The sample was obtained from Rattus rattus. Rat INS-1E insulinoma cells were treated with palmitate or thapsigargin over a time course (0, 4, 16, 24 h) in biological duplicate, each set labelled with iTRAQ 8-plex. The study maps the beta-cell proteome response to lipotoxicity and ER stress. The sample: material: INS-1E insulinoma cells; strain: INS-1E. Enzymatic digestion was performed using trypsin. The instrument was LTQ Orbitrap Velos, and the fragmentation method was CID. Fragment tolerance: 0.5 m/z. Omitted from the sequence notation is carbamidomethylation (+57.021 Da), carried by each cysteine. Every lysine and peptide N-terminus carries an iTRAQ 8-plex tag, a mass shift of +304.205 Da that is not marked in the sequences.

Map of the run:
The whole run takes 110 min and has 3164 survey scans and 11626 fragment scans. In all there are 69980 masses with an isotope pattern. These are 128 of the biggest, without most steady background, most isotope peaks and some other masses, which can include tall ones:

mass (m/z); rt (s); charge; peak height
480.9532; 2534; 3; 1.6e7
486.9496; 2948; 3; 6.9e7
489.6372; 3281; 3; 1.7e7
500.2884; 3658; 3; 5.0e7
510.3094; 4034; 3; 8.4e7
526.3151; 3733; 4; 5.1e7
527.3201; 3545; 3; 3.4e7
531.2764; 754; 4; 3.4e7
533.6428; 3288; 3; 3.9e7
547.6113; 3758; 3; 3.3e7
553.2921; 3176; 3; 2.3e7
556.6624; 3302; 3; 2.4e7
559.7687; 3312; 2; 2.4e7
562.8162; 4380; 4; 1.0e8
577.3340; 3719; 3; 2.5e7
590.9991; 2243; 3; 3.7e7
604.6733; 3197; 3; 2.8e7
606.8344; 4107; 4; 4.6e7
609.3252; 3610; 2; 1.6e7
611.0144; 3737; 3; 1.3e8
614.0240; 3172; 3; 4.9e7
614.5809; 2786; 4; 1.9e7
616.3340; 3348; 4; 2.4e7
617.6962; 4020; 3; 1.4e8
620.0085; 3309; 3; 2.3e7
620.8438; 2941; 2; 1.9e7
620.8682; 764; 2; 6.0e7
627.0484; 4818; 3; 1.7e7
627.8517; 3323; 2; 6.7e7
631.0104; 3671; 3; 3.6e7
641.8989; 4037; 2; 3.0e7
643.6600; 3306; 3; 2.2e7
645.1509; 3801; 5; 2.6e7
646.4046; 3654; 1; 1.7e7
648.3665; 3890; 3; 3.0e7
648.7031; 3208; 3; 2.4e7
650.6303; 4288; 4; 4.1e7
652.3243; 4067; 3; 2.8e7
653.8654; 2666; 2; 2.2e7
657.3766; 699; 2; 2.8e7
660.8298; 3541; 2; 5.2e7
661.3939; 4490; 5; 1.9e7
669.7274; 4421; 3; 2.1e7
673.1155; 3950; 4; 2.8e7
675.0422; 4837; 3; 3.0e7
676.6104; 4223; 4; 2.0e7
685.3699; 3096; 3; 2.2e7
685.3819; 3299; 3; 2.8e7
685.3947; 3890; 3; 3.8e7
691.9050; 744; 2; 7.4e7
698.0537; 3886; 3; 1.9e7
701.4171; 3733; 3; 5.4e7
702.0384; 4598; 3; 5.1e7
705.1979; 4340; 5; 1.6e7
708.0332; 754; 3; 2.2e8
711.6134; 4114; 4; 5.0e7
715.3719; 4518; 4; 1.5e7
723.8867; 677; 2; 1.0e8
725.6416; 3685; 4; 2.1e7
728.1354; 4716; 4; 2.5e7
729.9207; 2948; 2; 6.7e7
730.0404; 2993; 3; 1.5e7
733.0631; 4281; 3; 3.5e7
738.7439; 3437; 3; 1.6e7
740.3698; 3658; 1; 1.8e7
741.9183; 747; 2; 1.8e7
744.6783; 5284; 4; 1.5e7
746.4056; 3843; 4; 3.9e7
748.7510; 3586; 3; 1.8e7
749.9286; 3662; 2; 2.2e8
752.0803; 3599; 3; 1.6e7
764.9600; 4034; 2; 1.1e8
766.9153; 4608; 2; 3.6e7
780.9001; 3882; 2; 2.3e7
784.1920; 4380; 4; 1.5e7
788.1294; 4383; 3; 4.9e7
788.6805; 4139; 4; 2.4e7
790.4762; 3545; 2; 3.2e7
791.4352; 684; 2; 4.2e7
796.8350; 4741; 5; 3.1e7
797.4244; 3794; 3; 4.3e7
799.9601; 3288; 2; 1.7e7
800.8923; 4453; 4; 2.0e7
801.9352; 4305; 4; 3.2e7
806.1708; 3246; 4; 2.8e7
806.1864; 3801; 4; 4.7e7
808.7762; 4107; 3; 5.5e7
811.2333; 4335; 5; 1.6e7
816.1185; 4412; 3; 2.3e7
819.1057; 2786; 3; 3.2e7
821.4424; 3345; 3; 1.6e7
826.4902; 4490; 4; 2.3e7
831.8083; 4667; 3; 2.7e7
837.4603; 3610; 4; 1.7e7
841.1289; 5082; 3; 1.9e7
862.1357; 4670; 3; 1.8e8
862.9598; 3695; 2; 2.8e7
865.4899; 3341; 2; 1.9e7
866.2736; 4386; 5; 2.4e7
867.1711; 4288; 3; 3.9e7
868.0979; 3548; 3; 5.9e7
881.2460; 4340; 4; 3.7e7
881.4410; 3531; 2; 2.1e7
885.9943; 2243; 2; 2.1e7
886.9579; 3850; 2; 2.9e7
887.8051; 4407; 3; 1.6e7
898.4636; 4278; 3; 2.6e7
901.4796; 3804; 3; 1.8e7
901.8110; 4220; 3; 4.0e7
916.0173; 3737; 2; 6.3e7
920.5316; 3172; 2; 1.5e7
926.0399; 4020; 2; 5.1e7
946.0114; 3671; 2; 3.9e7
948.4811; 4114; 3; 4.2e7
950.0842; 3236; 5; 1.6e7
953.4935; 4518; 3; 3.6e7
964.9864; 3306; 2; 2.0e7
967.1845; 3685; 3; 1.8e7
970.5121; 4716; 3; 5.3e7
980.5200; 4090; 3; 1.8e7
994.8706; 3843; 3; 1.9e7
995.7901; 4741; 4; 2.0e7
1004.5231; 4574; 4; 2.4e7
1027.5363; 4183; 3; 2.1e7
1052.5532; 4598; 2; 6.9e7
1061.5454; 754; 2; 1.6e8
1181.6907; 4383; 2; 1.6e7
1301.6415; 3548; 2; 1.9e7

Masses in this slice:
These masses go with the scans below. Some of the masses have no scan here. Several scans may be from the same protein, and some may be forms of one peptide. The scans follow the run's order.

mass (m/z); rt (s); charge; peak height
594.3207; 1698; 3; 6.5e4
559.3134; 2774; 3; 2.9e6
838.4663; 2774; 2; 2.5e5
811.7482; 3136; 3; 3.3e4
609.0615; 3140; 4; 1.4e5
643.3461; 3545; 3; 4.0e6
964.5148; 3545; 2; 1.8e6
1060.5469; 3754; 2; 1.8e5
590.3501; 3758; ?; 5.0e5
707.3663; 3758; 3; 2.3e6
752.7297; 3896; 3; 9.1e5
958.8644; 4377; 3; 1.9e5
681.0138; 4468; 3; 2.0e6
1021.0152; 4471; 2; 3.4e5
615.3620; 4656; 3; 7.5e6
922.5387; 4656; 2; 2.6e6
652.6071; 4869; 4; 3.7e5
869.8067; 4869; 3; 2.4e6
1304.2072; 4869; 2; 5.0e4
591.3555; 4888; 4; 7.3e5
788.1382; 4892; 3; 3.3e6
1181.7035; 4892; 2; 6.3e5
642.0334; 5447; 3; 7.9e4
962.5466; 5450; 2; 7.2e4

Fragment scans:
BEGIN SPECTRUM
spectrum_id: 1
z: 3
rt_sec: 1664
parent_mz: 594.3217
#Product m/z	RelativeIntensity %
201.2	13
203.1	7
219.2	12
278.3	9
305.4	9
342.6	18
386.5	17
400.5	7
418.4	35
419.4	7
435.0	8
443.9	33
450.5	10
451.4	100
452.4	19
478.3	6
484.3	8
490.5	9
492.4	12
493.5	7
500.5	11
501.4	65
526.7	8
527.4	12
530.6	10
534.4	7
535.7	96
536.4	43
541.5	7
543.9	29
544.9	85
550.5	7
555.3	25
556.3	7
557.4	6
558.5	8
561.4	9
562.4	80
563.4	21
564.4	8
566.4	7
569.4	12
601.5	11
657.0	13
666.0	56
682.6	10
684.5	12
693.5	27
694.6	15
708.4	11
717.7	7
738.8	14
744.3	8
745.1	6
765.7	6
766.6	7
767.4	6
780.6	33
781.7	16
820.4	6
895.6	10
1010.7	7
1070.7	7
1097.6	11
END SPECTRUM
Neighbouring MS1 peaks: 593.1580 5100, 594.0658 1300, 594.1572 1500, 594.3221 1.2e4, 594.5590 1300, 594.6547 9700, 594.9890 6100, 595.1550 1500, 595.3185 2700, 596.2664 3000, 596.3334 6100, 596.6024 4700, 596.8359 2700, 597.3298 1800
Peak labels:
| m/z | ion |
|---|---|
| 451.4 | y1 +K |
| 693.5 | y3 +LE |
| 780.6 | y4 +S |
| 895.6 | y5 +D |
| 1010.7 | y6 +D |
| 1097.6 | y7 +S |
| 682.6 | y9^2 +HE |
| 418.4 | b1 +L |
| 555.3 | b2 +H |
| 278.3 | b2^2 |
| 684.5 | b3 +E |
| 386.5 | b4^2 +S |
| 443.9 | b5^2 +D |
| 501.4 | b6^2 +D |
| 544.9 | b7^2 +S |
| 601.5 | b8^2 +L |
| 666.0 | b9^2 +E |
| 562.4 | y2-18 |
| 435.0 | b5-18^2 |
| 492.4 | b6-18^2 |
| 1070.7 | b7-18 |
| 657.0 | b9-18^2 |
| 527.4 | a2 |
| 419.4 | b1 13C |
| 452.4 | y1 13C |
| 556.3 | b2 13C |
| 694.6 | y3 13C |
| 781.7 | y4 13C |
Suggested sequence: LHESDDSLEK (99%)
From: Chaperone Ric-8B (Ric8b, Q80ZG0, Rattus norvegicus)

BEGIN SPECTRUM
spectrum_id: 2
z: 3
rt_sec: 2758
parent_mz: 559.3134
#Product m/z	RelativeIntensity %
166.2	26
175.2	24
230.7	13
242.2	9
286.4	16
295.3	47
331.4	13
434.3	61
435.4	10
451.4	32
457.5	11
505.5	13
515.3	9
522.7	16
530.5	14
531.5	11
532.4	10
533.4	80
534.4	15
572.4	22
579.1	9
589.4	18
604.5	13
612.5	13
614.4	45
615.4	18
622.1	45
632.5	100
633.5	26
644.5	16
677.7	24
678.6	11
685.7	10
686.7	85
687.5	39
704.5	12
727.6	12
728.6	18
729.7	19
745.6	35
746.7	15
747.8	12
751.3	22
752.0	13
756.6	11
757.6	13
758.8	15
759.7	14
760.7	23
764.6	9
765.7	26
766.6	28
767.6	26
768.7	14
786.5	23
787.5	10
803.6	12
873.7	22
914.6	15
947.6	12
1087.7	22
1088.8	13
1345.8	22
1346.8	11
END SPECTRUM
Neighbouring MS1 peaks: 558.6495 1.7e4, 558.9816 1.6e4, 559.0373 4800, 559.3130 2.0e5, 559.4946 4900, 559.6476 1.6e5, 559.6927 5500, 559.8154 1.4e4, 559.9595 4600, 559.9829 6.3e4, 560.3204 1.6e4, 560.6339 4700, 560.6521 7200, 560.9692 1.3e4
Peak labels:
| m/z | ion |
|---|---|
| 175.2 | y1 +R |
| 166.2 | y2^2 +R |
| 230.7 | y3^2 +E |
| 589.4 | y4 +E |
| 295.3 | y4^2 |
| 704.5 | y5 +D |
| 572.4 | y9^2 |
| 622.1 | y10^2 +V |
| 434.3 | b1 +E |
| 533.4 | b2 +V |
| 632.5 | b3 +V |
| 745.6 | b4 +L |
| 873.7 | b5 +Q |
| 1087.7 | b7 +VD |
| 1345.8 | b9 +EE |
| 786.5 | y6-17 |
| 457.5 | y7-18^2 |
| 515.3 | b2-18 |
| 614.4 | b3-18 |
| 727.6 | b4-18 |
| 604.5 | a3 |
| 435.4 | b1 13C |
| 534.4 | b2 13C |
| 615.4 | b3-18 13C |
| 633.5 | b3 13C |
| 746.7 | b4 13C |
| 787.5 | y6-17 13C |
| 1088.8 | b7 13C |
| 1346.8 | b9 13C |
Suggested sequence: EVVLQVDEERR (99%)
From: Myosin heavy chain 14 (Myh14, A0A8I6A9A3, Rattus norvegicus)

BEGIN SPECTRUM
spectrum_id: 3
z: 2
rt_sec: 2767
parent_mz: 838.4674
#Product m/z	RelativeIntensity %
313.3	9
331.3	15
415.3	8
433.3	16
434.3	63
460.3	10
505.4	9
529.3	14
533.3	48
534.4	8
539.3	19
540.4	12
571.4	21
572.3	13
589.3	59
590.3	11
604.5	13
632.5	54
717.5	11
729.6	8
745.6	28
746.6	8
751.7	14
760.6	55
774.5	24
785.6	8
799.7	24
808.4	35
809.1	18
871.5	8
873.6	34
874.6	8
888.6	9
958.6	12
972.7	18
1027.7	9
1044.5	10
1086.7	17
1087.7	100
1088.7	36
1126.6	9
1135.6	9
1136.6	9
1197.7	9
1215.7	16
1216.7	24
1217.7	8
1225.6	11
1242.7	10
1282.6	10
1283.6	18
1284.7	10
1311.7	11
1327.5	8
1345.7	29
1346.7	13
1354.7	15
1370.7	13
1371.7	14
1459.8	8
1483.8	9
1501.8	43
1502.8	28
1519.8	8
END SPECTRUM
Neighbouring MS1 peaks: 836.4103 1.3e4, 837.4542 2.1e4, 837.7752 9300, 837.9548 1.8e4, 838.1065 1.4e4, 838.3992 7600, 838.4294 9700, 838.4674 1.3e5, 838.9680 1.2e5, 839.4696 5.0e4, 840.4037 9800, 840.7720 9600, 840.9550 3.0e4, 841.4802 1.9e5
Same neutral mass as scan 2, at another charge and at about the same time. Recurring here: scan 2's b1, b2, b3, b4, b5, b7, b9 and y4.
Peak labels:
| m/z | ion |
|---|---|
| 331.3 | y2 +RR |
| 460.3 | y3 +E |
| 589.3 | y4 +E |
| 1044.5 | y8 |
| 1242.7 | y10 +VV |
| 434.3 | b1 +E |
| 533.3 | b2 +V |
| 632.5 | b3 +V |
| 745.6 | b4 +L |
| 873.6 | b5 +Q |
| 972.7 | b6 +V |
| 1087.7 | b7 +D |
| 1216.7 | b8 +E |
| 1345.7 | b9 +E |
| 1501.8 | b10 +R |
| 313.3 | y2-18 |
| 571.4 | y4-18 |
| 1126.6 | y9-17 |
| 1483.8 | b10-18 |
| 505.4 | a2 |
| 604.5 | a3 |
| 717.5 | a4 |
| 534.4 | b2 13C |
| 590.3 | y4 13C |
| 746.6 | b4 13C |
| 874.6 | b5 13C |
| 1088.7 | b7 13C |
| 1217.7 | b8 13C |
| 1346.7 | b9 13C |
| 1502.8 | b10 13C |
Suggested sequence: EVVLQVDEERR (99%)
From: Myosin heavy chain 14 (Myh14, A0A8I6A9A3, Rattus norvegicus)

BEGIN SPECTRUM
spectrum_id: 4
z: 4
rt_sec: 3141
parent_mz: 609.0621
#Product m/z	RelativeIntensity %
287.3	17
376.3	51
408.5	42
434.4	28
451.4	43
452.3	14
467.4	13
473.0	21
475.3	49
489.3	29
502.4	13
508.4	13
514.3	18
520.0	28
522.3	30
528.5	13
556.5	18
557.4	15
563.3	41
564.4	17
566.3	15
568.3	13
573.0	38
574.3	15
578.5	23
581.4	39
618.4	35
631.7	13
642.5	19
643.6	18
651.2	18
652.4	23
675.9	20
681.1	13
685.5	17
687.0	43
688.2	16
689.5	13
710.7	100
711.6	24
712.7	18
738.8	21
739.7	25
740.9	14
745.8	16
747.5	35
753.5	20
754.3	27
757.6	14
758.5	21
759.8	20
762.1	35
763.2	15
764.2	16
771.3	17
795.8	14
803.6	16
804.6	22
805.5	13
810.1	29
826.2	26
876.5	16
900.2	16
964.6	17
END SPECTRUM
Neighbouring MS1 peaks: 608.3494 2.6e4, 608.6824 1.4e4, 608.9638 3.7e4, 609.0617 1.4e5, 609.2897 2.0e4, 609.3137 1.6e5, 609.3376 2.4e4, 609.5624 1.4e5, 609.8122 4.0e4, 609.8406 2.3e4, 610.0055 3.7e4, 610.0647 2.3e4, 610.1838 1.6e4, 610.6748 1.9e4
Peak labels:
| m/z | ion |
|---|---|
| 573.0 | y4 |
| 408.5 | y6^2 +LE |
| 563.3 | y13^3 |
| 687.0 | y16^3 +LEE |
| 376.3 | b1 +A |
| 489.3 | b2 +L |
| 618.4 | b3 +E |
| 747.5 | b4 +E |
| 876.5 | b5 +E |
| 681.1 | b9^2 |
| 810.1 | b11^2 +EE |
Suggested sequence: ALEEEQEAREELERQNR (99%)
From: Myosin heavy chain 14 (Myh14, A0A8I6A9A3, Rattus norvegicus)

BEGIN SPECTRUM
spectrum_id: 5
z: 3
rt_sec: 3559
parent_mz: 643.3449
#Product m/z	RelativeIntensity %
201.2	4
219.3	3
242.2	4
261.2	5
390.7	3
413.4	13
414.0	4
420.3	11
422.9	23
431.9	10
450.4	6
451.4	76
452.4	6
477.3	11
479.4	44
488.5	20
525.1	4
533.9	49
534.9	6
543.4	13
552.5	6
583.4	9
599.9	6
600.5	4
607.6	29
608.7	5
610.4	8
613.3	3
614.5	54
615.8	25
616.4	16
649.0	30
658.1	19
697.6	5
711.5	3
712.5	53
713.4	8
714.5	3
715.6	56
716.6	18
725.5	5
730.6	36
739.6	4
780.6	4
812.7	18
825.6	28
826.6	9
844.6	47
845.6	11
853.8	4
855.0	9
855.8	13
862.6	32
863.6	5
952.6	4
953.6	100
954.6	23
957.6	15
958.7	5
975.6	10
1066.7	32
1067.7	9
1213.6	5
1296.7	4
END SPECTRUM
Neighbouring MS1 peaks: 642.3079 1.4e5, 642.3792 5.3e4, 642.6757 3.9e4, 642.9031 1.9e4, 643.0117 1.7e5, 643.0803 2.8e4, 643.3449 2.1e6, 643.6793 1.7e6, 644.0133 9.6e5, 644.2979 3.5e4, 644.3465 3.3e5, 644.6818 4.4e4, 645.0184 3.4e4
Peak labels:
| m/z | ion |
|---|---|
| 451.4 | y1 +K |
| 614.5 | y2 +Y |
| 715.6 | y3 +T |
| 862.6 | y4 +M[+15.9949] |
| 431.9 | y4^2 |
| 975.6 | y5 +L |
| 488.5 | y5^2 |
| 552.5 | y6^2 +Q |
| 420.3 | b1 +D |
| 583.4 | b2 +Y |
| 712.5 | b3 +E |
| 825.6 | b4 +L |
| 413.4 | b4^2 |
| 953.6 | b5 +Q |
| 477.3 | b5^2 |
| 1066.7 | b6 +L |
| 533.9 | b6^2 |
| 1213.6 | b7 +M[+15.9949] |
| 607.6 | b7^2 |
| 658.1 | b8^2 +T |
| 739.6 | b9^2 +Y |
| 697.6 | y3-18 |
| 844.6 | y4-18 |
| 957.6 | y5-18 |
| 479.4 | y5-18^2 |
| 543.4 | y6-18^2 |
| 599.9 | y7-18^2 |
| 525.1 | b6-18^2 |
| 1296.7 | b8-18 |
| 649.0 | b8-18^2 |
| 730.6 | b9-18^2 |
| 452.4 | y1 13C |
| 713.4 | b3 13C |
| 716.6 | y3 13C |
| 826.6 | b4 13C |
| 845.6 | y4-18 13C |
| 863.6 | y4 13C |
| 954.6 | b5 13C |
| 958.7 | y5-18 13C |
| 1067.7 | b6 13C |
Suggested sequence: DYELQLM[+15.9949]TYK (99%)
From: Microtubule-actin cross-linking factor 1 (Macf1, D3ZHV2, Rattus norvegicus)

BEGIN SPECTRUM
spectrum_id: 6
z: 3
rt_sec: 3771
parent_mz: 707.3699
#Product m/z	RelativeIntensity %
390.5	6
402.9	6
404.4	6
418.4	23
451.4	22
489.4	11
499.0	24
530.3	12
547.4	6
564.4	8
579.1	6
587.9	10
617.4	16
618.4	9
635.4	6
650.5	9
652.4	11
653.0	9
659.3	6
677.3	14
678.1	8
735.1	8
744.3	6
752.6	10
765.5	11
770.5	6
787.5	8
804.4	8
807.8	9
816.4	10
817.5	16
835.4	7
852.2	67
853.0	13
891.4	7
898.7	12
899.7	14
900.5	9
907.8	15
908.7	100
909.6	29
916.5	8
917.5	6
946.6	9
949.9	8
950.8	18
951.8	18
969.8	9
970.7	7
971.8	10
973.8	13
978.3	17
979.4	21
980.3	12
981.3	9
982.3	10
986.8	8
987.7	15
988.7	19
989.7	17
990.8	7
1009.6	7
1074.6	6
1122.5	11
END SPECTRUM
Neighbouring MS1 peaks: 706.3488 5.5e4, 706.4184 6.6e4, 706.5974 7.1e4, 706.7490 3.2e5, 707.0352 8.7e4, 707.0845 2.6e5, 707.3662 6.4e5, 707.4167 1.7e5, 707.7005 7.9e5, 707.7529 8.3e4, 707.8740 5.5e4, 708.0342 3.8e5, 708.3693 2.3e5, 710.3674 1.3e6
Peak labels:
| m/z | ion |
|---|---|
| 547.4 | y4 |
| 804.4 | y6 +QE |
| 402.9 | y6^2 |
| 587.9 | y9^2 +QLE |
| 652.4 | y10^2 +E |
| 752.6 | y12^2 +AE |
| 816.4 | y13^2 +Q |
| 852.2 | y14^2 +A |
| 418.4 | b1 +L |
| 489.4 | b2 +A |
| 617.4 | b3 +Q |
| 817.5 | b5 +AE |
| 946.6 | b6 +E |
| 1074.6 | b7 +Q |
| 787.5 | b11^2 |
| 908.7 | b13^2 +SR |
| 973.8 | b14^2 +E |
| 530.3 | y4-17 |
| 916.5 | y7-17 |
Suggested sequence: LAQAEEQLEQESRER (99%)
From: Myosin heavy chain 14 (Myh14, A0A8I6A9A3, Rattus norvegicus)

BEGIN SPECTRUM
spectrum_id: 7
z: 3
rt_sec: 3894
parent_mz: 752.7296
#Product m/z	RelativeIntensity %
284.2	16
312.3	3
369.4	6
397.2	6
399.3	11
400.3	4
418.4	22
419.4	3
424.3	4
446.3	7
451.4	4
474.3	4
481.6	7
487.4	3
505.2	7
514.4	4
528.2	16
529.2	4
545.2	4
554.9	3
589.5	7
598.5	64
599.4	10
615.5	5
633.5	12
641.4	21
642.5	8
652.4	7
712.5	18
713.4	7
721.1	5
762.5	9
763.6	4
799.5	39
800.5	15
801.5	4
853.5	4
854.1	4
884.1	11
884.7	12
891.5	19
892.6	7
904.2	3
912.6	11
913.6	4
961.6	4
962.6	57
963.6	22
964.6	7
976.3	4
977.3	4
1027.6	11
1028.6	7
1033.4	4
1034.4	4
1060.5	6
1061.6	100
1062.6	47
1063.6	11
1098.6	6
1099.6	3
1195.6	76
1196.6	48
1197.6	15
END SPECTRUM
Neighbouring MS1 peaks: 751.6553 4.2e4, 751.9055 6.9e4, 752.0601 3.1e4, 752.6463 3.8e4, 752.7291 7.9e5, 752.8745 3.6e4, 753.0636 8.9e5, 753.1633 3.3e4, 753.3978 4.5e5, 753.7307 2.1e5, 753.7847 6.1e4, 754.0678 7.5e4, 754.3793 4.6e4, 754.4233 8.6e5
Peak labels:
| m/z | ion |
|---|---|
| 312.3 | y2 +HR |
| 399.3 | y3 +S |
| 528.2 | y4 +E |
| 641.4 | y5 +L |
| 712.5 | y6 +A |
| 799.5 | y7 +S |
| 912.6 | y8 +L |
| 1027.6 | y9 +D |
| 514.4 | y9^2 |
| 1098.6 | y10 +A |
| 1195.6 | y11 +P |
| 598.5 | y11^2 |
| 418.4 | b1 +L |
| 633.5 | b3 +SQ |
| 762.5 | b4 +E |
| 891.5 | b5 +E |
| 962.6 | b6 +A |
| 1061.6 | b7 +V |
| 487.4 | b2-18 |
| 419.4 | b1 13C |
| 529.2 | y4 13C |
| 642.5 | y5 13C |
| 713.4 | y6 13C |
| 763.6 | b4 13C |
| 800.5 | y7 13C |
| 892.6 | b5 13C |
| 913.6 | y8 13C |
| 963.6 | b6 13C |
| 1028.6 | y9 13C |
| 1062.6 | b7 13C |
| 1099.6 | y10 13C |
| 1196.6 | y11 13C |
Suggested sequence: LSQEEAVPADLSALESHR (99%)
From: Microtubule-actin cross-linking factor 1 (Macf1, D3ZHV2, Rattus norvegicus)

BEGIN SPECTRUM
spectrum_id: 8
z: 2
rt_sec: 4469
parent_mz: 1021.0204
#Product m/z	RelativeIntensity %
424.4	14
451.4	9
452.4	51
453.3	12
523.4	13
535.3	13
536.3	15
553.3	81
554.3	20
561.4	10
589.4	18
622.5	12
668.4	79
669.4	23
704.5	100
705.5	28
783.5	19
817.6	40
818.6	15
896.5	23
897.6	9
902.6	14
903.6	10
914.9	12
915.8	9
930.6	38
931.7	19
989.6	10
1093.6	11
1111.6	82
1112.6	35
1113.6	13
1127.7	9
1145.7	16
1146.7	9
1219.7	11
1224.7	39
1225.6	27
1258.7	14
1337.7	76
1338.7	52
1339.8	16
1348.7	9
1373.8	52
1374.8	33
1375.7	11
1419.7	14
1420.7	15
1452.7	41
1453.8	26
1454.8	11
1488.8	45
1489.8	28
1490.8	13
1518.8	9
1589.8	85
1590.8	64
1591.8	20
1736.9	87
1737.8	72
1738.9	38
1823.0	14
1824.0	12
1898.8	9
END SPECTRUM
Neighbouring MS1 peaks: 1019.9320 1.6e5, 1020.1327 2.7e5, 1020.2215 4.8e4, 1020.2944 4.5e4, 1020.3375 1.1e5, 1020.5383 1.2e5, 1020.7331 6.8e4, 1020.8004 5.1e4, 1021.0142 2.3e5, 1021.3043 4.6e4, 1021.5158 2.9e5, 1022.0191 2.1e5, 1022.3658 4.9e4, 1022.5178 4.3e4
Peak labels:
| m/z | ion |
|---|---|
| 553.3 | y4 |
| 668.4 | y5 +D |
| 783.5 | y6 +D |
| 896.5 | y7 +L |
| 1111.6 | y9 +SQ |
| 1224.7 | y10 +L |
| 1337.7 | y11 +L |
| 1452.7 | y12 +D |
| 1589.8 | y13 +H |
| 452.4 | b1 +F |
| 589.4 | b2 +H |
| 704.5 | b3 +D |
| 817.6 | b4 +L |
| 930.6 | b5 +L |
| 1145.7 | b7 +SQ |
| 1258.7 | b8 +L |
| 1373.8 | b9 +D |
| 1488.8 | b10 +D |
| 535.3 | y4-18 |
| 536.3 | y4-17 |
| 1093.6 | y9-18 |
| 1127.7 | b7-18 |
| 424.4 | a1 |
| 561.4 | a2 |
| 902.6 | a5 |
| 989.6 | a6 |
| 453.3 | b1 13C |
| 554.3 | y4 13C |
| 669.4 | y5 13C |
| 705.5 | b3 13C |
| 818.6 | b4 13C |
| 897.6 | y7 13C |
| 931.7 | b5 13C |
| 1112.6 | y9 13C |
| 1146.7 | b7 13C |
| 1225.6 | y10 13C |
| 1338.7 | y11 13C |
| 1374.8 | b9 13C |
| 1453.8 | y12 13C |
| 1489.8 | b10 13C |
| 1590.8 | y13 13C |
Suggested sequence: FHDLLSQLDDQYSR (99%)
From: Signal transducer and activator of transcription 1 (Stat1, A0A0G2JX93, Rattus norvegicus)

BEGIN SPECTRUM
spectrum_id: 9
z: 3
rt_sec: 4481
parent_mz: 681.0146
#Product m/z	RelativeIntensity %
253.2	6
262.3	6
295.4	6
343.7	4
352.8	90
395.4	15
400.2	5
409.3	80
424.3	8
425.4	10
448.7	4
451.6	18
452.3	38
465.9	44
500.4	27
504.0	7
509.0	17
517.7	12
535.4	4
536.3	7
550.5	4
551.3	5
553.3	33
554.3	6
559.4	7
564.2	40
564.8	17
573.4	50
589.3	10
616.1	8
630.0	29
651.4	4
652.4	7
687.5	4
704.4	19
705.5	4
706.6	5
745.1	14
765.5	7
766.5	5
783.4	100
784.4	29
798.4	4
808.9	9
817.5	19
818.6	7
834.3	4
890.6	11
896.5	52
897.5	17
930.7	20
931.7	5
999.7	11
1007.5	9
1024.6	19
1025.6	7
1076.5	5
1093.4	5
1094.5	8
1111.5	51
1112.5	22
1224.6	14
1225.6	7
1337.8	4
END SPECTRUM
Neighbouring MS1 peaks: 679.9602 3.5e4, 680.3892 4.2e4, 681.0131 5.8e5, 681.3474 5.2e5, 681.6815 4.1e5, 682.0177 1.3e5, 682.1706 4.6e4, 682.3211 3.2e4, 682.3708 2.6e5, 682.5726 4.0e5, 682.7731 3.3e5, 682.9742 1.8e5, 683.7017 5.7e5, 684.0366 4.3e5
The same neutral mass as scan 8, at another charge and at about the same time. Shared peaks include that scan's b4, b5, y4, y6, y7, y9, y10 and y11.
Peak labels:
| m/z | ion |
|---|---|
| 262.3 | y2 +SR |
| 425.4 | y3 +Y |
| 553.3 | y4 +Q |
| 783.4 | y6 +DD |
| 896.5 | y7 +L |
| 448.7 | y7^2 |
| 1024.6 | y8 +Q |
| 1111.5 | y9 +S |
| 1224.6 | y10 +L |
| 1337.8 | y11 +L |
| 452.3 | b1 +F |
| 589.3 | b2 +H |
| 295.4 | b2^2 |
| 704.4 | b3 +D |
| 352.8 | b3^2 |
| 817.5 | b4 +L |
| 409.3 | b4^2 |
| 930.7 | b5 +L |
| 465.9 | b5^2 |
| 573.4 | b7^2 +SQ |
| 630.0 | b8^2 +L |
| 687.5 | b9^2 +D |
| 745.1 | b10^2 +D |
| 808.9 | b11^2 +Q |
| 890.6 | b12^2 +Y |
| 535.4 | y4-18 |
| 536.3 | y4-17 |
| 651.4 | y5-17 |
| 765.5 | y6-18 |
| 1007.5 | y8-17 |
| 504.0 | y8-18^2 |
| 999.7 | b6-18 |
| 424.3 | a1 |
| 554.3 | y4 13C |
| 705.5 | b3 13C |
| 784.4 | y6 13C |
| 818.6 | b4 13C |
| 897.5 | y7 13C |
| 931.7 | b5 13C |
| 1025.6 | y8 13C |
| 1112.5 | y9 13C |
| 1225.6 | y10 13C |
Suggested sequence: FHDLLSQLDDQYSR (99%)
From: Signal transducer and activator of transcription 1 (Stat1, A0A0G2JX93, Rattus norvegicus)

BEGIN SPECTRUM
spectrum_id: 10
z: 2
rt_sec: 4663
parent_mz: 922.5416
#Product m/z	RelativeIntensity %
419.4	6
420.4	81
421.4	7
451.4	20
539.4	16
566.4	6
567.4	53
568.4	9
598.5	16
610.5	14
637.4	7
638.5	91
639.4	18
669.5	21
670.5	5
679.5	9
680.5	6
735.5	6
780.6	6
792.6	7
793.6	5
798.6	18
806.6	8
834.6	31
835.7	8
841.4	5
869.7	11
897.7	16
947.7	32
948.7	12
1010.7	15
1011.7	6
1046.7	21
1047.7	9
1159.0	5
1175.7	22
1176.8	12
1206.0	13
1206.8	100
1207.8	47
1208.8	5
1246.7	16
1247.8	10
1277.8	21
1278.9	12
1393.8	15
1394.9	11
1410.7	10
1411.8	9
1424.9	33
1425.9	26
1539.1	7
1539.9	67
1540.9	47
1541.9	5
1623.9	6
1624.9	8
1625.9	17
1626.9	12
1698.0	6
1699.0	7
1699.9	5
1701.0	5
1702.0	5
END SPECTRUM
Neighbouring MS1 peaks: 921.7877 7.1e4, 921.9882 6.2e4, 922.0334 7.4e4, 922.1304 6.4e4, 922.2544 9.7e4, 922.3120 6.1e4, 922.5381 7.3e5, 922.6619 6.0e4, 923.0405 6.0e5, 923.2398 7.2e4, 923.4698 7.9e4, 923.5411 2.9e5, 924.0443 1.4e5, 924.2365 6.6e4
Peak labels:
| m/z | ion |
|---|---|
| 451.4 | y1 +K |
| 598.5 | y2 +F |
| 669.5 | y3 +A |
| 798.6 | y4 +E |
| 897.7 | y5 +V |
| 1010.7 | y6 +I |
| 1206.8 | y8 +PV |
| 1277.8 | y9 +A |
| 1424.9 | y10 +F |
| 420.4 | b1 +D |
| 567.4 | b2 +F |
| 638.5 | b3 +A |
| 735.5 | b4 +P |
| 834.6 | b5 +V |
| 947.7 | b6 +I |
| 1046.7 | b7 +V |
| 1175.7 | b8 +E |
| 1246.7 | b9 +A |
| 1393.8 | b10 +F |
| 780.6 | y4-18 |
| 539.4 | a2 |
| 610.5 | a3 |
| 806.6 | a5 |
| 421.4 | b1 13C |
| 568.4 | b2 13C |
| 639.4 | b3 13C |
| 670.5 | y3 13C |
| 835.7 | b5 13C |
| 948.7 | b6 13C |
| 1011.7 | y6 13C |
| 1047.7 | b7 13C |
| 1176.8 | b8 13C |
| 1207.8 | y8 13C |
| 1247.8 | b9 13C |
| 1278.9 | y9 13C |
| 1394.9 | b10 13C |
| 1425.9 | y10 13C |
Suggested sequence: DFAPVIVEAFK (99%)
From: Regulation of nuclear pre-mRNA domain-containing protein 1A (RGD1307374_predicted, A6J2K6, Rattus norvegicus)

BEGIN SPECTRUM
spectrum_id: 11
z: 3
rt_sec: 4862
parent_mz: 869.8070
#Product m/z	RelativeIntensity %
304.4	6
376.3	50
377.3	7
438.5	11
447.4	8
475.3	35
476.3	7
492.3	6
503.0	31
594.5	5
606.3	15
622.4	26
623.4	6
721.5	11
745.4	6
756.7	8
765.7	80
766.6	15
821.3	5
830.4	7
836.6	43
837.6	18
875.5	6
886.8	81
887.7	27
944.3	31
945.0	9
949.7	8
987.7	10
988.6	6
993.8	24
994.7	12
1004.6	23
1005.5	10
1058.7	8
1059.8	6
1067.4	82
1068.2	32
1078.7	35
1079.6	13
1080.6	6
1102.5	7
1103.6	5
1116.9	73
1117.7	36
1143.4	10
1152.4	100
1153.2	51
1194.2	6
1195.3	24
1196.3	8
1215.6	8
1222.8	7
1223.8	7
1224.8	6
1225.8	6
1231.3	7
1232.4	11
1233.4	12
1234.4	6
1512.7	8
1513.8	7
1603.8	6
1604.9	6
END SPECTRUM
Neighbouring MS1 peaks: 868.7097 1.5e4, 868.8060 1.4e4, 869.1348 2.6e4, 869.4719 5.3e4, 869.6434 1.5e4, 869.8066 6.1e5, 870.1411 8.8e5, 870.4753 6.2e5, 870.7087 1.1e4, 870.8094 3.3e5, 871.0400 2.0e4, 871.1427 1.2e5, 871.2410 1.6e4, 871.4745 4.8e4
Peak labels:
| m/z | ion |
|---|---|
| 492.3 | y4 |
| 606.3 | y5 +N |
| 875.5 | y7 +IR |
| 438.5 | y7^2 |
| 1004.6 | y8 +E |
| 503.0 | y8^2 |
| 765.7 | y13^2 |
| 886.8 | y15^2 +LE |
| 944.3 | y16^2 +D |
| 993.8 | y17^2 +V |
| 1067.4 | y18^2 +F |
| 1116.9 | y19^2 +V |
| 376.3 | b1 +A |
| 475.3 | b2 +V |
| 622.4 | b3 +F |
| 721.5 | b4 +V |
| 836.6 | b5 +D |
| 949.7 | b6 +L |
| 1078.7 | b7 +E |
| 1603.8 | b12 |
| 1058.7 | b16^2 |
| 1102.5 | y9-17 |
| 1512.7 | y13-17 |
| 447.4 | a2 |
| 594.5 | a3 |
| 377.3 | b1 13C |
| 476.3 | b2 13C |
| 623.4 | b3 13C |
| 837.6 | b5 13C |
| 1005.5 | y8 13C |
| 1079.6 | b7 13C |
| 1103.6 | y9-17 13C |
| 1513.8 | y13-17 13C |
| 1604.9 | b12 13C |
Suggested sequence: AVFVDLEPTVIDEIRNGPYR (99%)
From: Tubulin alpha-4A chain (Tuba4a, Q5XIF6, Rattus norvegicus)

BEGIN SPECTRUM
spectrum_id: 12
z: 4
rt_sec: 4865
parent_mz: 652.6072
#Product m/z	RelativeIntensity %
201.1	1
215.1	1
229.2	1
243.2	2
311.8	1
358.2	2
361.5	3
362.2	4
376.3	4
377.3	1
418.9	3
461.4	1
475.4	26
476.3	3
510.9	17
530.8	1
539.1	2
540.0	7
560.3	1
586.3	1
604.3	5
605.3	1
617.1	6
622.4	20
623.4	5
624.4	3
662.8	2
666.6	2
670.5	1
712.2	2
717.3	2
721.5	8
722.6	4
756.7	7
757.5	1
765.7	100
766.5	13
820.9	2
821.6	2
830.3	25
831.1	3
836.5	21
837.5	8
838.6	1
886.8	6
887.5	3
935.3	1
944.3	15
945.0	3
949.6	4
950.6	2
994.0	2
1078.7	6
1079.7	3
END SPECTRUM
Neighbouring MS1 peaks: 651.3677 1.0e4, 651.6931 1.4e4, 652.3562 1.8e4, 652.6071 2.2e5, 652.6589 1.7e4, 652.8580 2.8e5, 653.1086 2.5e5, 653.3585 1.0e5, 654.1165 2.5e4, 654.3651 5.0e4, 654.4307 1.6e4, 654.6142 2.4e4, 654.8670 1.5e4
The same neutral mass as scan 11, in a different charge state and at about the same time. Recurring here: that scan's b3, b4, b5, b6, b7, y13^2, y15^2 and y16^2.
Peak labels:
| m/z | ion |
|---|---|
| 617.1 | y10^2 |
| 666.6 | y11^2 +V |
| 765.7 | y13^2 +PT |
| 510.9 | y13^3 |
| 830.3 | y14^2 +E |
| 886.8 | y15^2 +L |
| 944.3 | y16^2 +D |
| 376.3 | b1 +A |
| 475.4 | b2 +V |
| 622.4 | b3 +F |
| 721.5 | b4 +V |
| 836.5 | b5 +D |
| 949.6 | b6 +L |
| 1078.7 | b7 +E |
| 377.3 | b1 13C |
| 476.3 | b2 13C |
| 623.4 | b3 13C |
| 722.6 | b4 13C |
| 837.5 | b5 13C |
| 950.6 | b6 13C |
| 1079.7 | b7 13C |
Suggested sequence: AVFVDLEPTVIDEIRNGPYR (99%)
From: Tubulin alpha-4A chain (Tuba4a, Q5XIF6, Rattus norvegicus)

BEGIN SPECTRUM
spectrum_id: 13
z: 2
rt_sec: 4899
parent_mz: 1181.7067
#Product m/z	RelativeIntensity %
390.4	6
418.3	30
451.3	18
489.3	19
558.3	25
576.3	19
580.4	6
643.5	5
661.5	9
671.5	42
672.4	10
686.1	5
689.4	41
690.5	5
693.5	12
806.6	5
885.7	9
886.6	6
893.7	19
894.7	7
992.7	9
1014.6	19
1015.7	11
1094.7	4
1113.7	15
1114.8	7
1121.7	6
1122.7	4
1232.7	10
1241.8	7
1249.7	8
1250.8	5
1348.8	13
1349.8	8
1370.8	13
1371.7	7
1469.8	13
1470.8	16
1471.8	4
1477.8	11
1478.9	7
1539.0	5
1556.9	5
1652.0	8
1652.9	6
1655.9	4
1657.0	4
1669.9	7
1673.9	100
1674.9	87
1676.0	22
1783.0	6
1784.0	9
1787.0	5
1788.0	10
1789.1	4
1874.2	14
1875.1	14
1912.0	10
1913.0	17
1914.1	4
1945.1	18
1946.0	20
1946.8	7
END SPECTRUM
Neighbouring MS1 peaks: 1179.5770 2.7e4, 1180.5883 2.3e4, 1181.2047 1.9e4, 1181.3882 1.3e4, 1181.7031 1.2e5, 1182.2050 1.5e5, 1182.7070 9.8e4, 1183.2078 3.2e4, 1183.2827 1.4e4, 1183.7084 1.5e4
Peak labels:
| m/z | ion |
|---|---|
| 451.3 | y1 +K |
| 580.4 | y2 +E |
| 693.5 | y3 +L |
| 806.6 | y4 +L |
| 893.7 | y5 +S |
| 992.7 | y6 +V |
| 1121.7 | y7 +E |
| 1249.7 | y8 +Q |
| 1348.8 | y9 +V |
| 1477.8 | y10 +E |
| 1673.9 | y12 +PV |
| 1787.0 | y13 +L |
| 1874.2 | y14 +S |
| 1945.1 | y15 +A |
| 418.3 | b1 +I |
| 489.3 | b2 +A |
| 576.3 | b3 +S |
| 689.4 | b4 +L |
| 885.7 | b6 +PV |
| 1014.6 | b7 +E |
| 1113.7 | b8 +V |
| 1241.8 | b9 +Q |
| 1370.8 | b10 +E |
| 1469.8 | b11 +V |
| 1556.9 | b12 +S |
| 1669.9 | b13 +L |
| 1783.0 | b14 +L |
| 1912.0 | b15 +E |
| 1232.7 | y8-17 |
| 1655.9 | y12-18 |
| 558.3 | b3-18 |
| 671.5 | b4-18 |
| 1539.0 | b12-18 |
| 1652.0 | b13-18 |
| 390.4 | a1 |
| 661.5 | a4 |
| 672.4 | b4-18 13C |
| 690.5 | b4 13C |
| 886.6 | b6 13C |
| 894.7 | y5 13C |
| 1015.7 | b7 13C |
| 1114.8 | b8 13C |
| 1122.7 | y7 13C |
| 1250.8 | y8 13C |
| 1349.8 | y9 13C |
| 1371.7 | b10 13C |
| 1478.9 | y10 13C |
| 1674.9 | y12 13C |
| 1875.1 | y14 13C |
| 1946.0 | y15 13C |
Suggested sequence: IASLPVEVQEVSLLEK (99%)
From: Regulation of nuclear pre-mRNA domain-containing protein 1A (RGD1307374_predicted, A6J2K6, Rattus norvegicus)

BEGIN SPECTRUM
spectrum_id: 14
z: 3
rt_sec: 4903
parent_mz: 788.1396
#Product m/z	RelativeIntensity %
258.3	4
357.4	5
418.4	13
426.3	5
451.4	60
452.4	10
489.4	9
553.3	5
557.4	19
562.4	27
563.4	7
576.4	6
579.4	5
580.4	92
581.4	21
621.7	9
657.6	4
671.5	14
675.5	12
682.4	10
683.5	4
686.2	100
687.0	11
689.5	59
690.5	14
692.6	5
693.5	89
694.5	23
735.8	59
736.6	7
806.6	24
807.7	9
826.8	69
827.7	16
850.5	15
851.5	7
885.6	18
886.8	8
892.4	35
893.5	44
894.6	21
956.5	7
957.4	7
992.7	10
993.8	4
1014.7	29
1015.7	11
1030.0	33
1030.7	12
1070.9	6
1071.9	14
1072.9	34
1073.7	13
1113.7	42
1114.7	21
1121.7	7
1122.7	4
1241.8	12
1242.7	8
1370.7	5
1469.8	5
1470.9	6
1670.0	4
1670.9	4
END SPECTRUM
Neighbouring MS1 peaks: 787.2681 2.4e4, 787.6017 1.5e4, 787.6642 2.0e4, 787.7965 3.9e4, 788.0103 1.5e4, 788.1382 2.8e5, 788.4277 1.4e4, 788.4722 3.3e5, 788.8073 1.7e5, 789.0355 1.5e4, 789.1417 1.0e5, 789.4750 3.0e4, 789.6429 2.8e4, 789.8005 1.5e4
The same neutral mass as scan 13, at another charge and at about the same time. Recurring here: that scan's b13, y1, y2, y3, y4, y5, y6 and y7.
Peak labels:
| m/z | ion |
|---|---|
| 451.4 | y1 +K |
| 580.4 | y2 +E |
| 693.5 | y3 +L |
| 806.6 | y4 +L |
| 893.5 | y5 +S |
| 992.7 | y6 +V |
| 1121.7 | y7 +E |
| 418.4 | b1 +I |
| 489.4 | b2 +A |
| 576.4 | b3 +S |
| 689.5 | b4 +L |
| 885.6 | b6 +PV |
| 1014.7 | b7 +E |
| 1113.7 | b8 +V |
| 557.4 | b8^2 |
| 1241.8 | b9 +Q |
| 621.7 | b9^2 |
| 686.2 | b10^2 +E |
| 1469.8 | b11 +V |
| 735.8 | b11^2 |
| 1670.0 | b13 +SL |
| 892.4 | b14^2 +L |
| 956.5 | b15^2 +E |
| 562.4 | y2-18 |
| 671.5 | b4-18 |
| 826.8 | b13-18^2 |
| 452.4 | y1 13C |
| 581.4 | y2 13C |
| 690.5 | b4 13C |
| 694.5 | y3 13C |
| 807.7 | y4 13C |
| 886.8 | b6 13C |
| 894.6 | y5 13C |
| 993.8 | y6 13C |
| 1015.7 | b7 13C |
| 1114.7 | b8 13C |
| 1122.7 | y7 13C |
| 1242.7 | b9 13C |
| 1670.9 | b13 13C |
Suggested sequence: IASLPVEVQEVSLLEK (99%)
From: Regulation of nuclear pre-mRNA domain-containing protein 1A (RGD1307374_predicted, A6J2K6, Rattus norvegicus)

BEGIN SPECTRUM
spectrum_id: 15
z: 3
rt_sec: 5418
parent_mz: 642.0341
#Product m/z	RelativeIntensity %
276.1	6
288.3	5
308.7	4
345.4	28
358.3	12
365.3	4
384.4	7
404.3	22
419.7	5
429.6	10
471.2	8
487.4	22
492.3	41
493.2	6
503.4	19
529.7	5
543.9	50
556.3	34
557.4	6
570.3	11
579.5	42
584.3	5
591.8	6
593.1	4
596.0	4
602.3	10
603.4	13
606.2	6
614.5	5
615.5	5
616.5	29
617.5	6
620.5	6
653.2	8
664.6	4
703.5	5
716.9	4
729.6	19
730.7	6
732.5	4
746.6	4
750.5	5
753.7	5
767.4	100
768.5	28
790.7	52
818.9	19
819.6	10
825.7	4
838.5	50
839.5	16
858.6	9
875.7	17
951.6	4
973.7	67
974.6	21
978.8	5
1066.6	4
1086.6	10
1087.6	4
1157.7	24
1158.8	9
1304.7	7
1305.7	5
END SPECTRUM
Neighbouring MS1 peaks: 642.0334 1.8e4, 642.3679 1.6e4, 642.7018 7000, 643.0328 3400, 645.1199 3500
Peak labels:
| m/z | ion |
|---|---|
| 288.3 | y2 +LR |
| 345.4 | y3 +G |
| 492.3 | y4 +M[+15.9949] |
| 620.5 | y5 +Q |
| 767.4 | y6 +F |
| 384.4 | y6^2 |
| 838.5 | y7 +A |
| 419.7 | y7^2 |
| 951.6 | y8 +L |
| 1066.6 | y9 +D |
| 404.3 | b1 +V |
| 503.4 | b2 +V |
| 616.5 | b3 +L |
| 729.6 | b4 +L |
| 858.6 | b5 +E |
| 973.7 | b6 +D |
| 487.4 | b6^2 |
| 1086.6 | b7 +L |
| 543.9 | b7^2 |
| 1157.7 | b8 +A |
| 579.5 | b8^2 |
| 1304.7 | b9 +F |
| 653.2 | b9^2 |
| 716.9 | b10^2 +Q |
| 790.7 | b11^2 +M[+15.9949] |
| 818.9 | b12^2 +G |
| 875.7 | b13^2 +L |
| 602.3 | y5-18 |
| 603.4 | y5-17 |
| 493.2 | y4 13C |
| 617.5 | b3 13C |
| 730.7 | b4 13C |
| 768.5 | y6 13C |
| 839.5 | y7 13C |
| 974.6 | b6 13C |
| 1087.6 | b7 13C |
| 1158.8 | b8 13C |
| 1305.7 | b9 13C |
Suggested sequence: VVLLEDLAFQM[+15.9949]GLR (99%)
From: DDRGK domain-containing protein 1 (Ddrgk1, D3ZAS9, Rattus norvegicus)

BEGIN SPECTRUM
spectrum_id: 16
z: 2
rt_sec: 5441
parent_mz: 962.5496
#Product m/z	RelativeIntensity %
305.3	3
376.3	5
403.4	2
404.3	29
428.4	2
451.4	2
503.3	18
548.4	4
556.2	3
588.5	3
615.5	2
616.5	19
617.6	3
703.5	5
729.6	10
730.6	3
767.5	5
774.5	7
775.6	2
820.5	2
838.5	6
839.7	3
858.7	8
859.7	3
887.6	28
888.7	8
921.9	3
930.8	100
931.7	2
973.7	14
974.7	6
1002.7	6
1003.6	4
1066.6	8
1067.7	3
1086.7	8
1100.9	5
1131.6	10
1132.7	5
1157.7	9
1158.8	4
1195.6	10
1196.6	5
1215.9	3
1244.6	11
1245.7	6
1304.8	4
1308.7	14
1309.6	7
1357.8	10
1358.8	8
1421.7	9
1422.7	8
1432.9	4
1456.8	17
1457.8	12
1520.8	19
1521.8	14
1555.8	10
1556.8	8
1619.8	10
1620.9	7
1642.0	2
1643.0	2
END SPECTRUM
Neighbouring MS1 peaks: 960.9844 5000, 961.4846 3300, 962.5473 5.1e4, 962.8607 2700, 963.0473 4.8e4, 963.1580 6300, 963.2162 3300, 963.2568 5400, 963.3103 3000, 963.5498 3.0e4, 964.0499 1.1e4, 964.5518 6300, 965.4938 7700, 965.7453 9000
Same neutral mass as scan 15, at another charge and at about the same time. The peaks in common include that scan's b5, b6, b7, b8, b9, y6, y7 and y9.
Peak labels:
| m/z | ion |
|---|---|
| 767.5 | y6 |
| 838.5 | y7 +A |
| 1066.6 | y9 +DL |
| 1195.6 | y10 +E |
| 1308.7 | y11 +L |
| 1421.7 | y12 +L |
| 1520.8 | y13 +V |
| 404.3 | b1 +V |
| 503.3 | b2 +V |
| 616.5 | b3 +L |
| 729.6 | b4 +L |
| 858.7 | b5 +E |
| 973.7 | b6 +D |
| 1086.7 | b7 +L |
| 1157.7 | b8 +A |
| 1304.8 | b9 +F |
| 1432.9 | b10 +Q |
| 820.5 | y7-18 |
| 1619.8 | b12-17 |
| 376.3 | a1 |
| 588.5 | a3 |
| 617.6 | b3 13C |
| 730.6 | b4 13C |
| 859.7 | b5 13C |
| 974.7 | b6 13C |
| 1067.7 | y9 13C |
| 1158.8 | b8 13C |
| 1196.6 | y10 13C |
| 1309.6 | y11 13C |
| 1422.7 | y12 13C |
| 1521.8 | y13 13C |
| 1620.9 | b12-17 13C |
Suggested sequence: VVLLEDLAFQM[+15.9949]GLR (99%)
From: DDRGK domain-containing protein 1 (Ddrgk1, D3ZAS9, Rattus norvegicus)

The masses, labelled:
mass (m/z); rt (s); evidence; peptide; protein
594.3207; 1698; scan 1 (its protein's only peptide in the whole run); LHESDDSLEK; Ric8b (rests on one peptide)
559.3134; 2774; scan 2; EVVLQVDEERR; Myh14
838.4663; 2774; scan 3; EVVLQVDEERR; Myh14
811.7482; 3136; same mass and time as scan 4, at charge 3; ALEEEQEAREELERQNR; Myh14
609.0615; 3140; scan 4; ALEEEQEAREELERQNR; Myh14
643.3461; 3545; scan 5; DYELQLM[+15.9949]TYK; Macf1
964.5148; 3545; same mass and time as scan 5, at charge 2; DYELQLM[+15.9949]TYK; Macf1
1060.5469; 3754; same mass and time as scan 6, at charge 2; LAQAEEQLEQESRER; Myh14
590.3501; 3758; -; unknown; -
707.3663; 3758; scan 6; LAQAEEQLEQESRER; Myh14
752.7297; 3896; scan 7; LSQEEAVPADLSALESHR; Macf1
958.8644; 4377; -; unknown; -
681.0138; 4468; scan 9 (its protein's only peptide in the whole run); FHDLLSQLDDQYSR; Stat1 (rests on one peptide)
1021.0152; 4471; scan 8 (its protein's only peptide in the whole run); FHDLLSQLDDQYSR; Stat1 (rests on one peptide)
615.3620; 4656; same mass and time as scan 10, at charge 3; DFAPVIVEAFK; Regulation of nuclear pre-mRNA domain-containing protein 1A (A6J2K6)
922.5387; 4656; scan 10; DFAPVIVEAFK; Regulation of nuclear pre-mRNA domain-containing protein 1A (A6J2K6)
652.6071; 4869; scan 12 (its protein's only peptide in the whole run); AVFVDLEPTVIDEIRNGPYR; Tuba4a (rests on one peptide)
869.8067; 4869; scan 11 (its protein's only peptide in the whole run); AVFVDLEPTVIDEIRNGPYR; Tuba4a (rests on one peptide)
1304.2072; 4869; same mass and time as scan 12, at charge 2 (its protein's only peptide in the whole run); AVFVDLEPTVIDEIRNGPYR; Tuba4a (rests on one peptide)
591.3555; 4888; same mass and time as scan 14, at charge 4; IASLPVEVQEVSLLEK; Regulation of nuclear pre-mRNA domain-containing protein 1A (A6J2K6)
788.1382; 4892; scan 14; IASLPVEVQEVSLLEK; Regulation of nuclear pre-mRNA domain-containing protein 1A (A6J2K6)
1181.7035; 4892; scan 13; IASLPVEVQEVSLLEK; Regulation of nuclear pre-mRNA domain-containing protein 1A (A6J2K6)
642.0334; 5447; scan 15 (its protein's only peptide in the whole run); VVLLEDLAFQM[+15.9949]GLR; Ddrgk1 (rests on one peptide)
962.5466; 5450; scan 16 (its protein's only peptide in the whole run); VVLLEDLAFQM[+15.9949]GLR; Ddrgk1 (rests on one peptide)

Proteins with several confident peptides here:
- Scans 2, 3, 4 and 6: 3 peptides of Myosin heavy chain 14 (Myh14, A0A8I6A9A3, Rattus norvegicus). These scans cover residues 1553-1569, 1885-1899 and 1915-1925 of its 2041 residues.
- Scans 5 and 7: 2 peptides of Microtubule-actin cross-linking factor 1 (Macf1, D3ZHV2, Rattus norvegicus). These scans cover residues 1180-1197 and 1349-1358 of its 5430 residues.
- Scans 10, 13 and 14: 2 peptides of Regulation of nuclear pre-mRNA domain-containing protein 1A (RGD1307374_predicted, A6J2K6, Rattus norvegicus). These scans cover residues 185-195 and 292-307 of its 417 residues.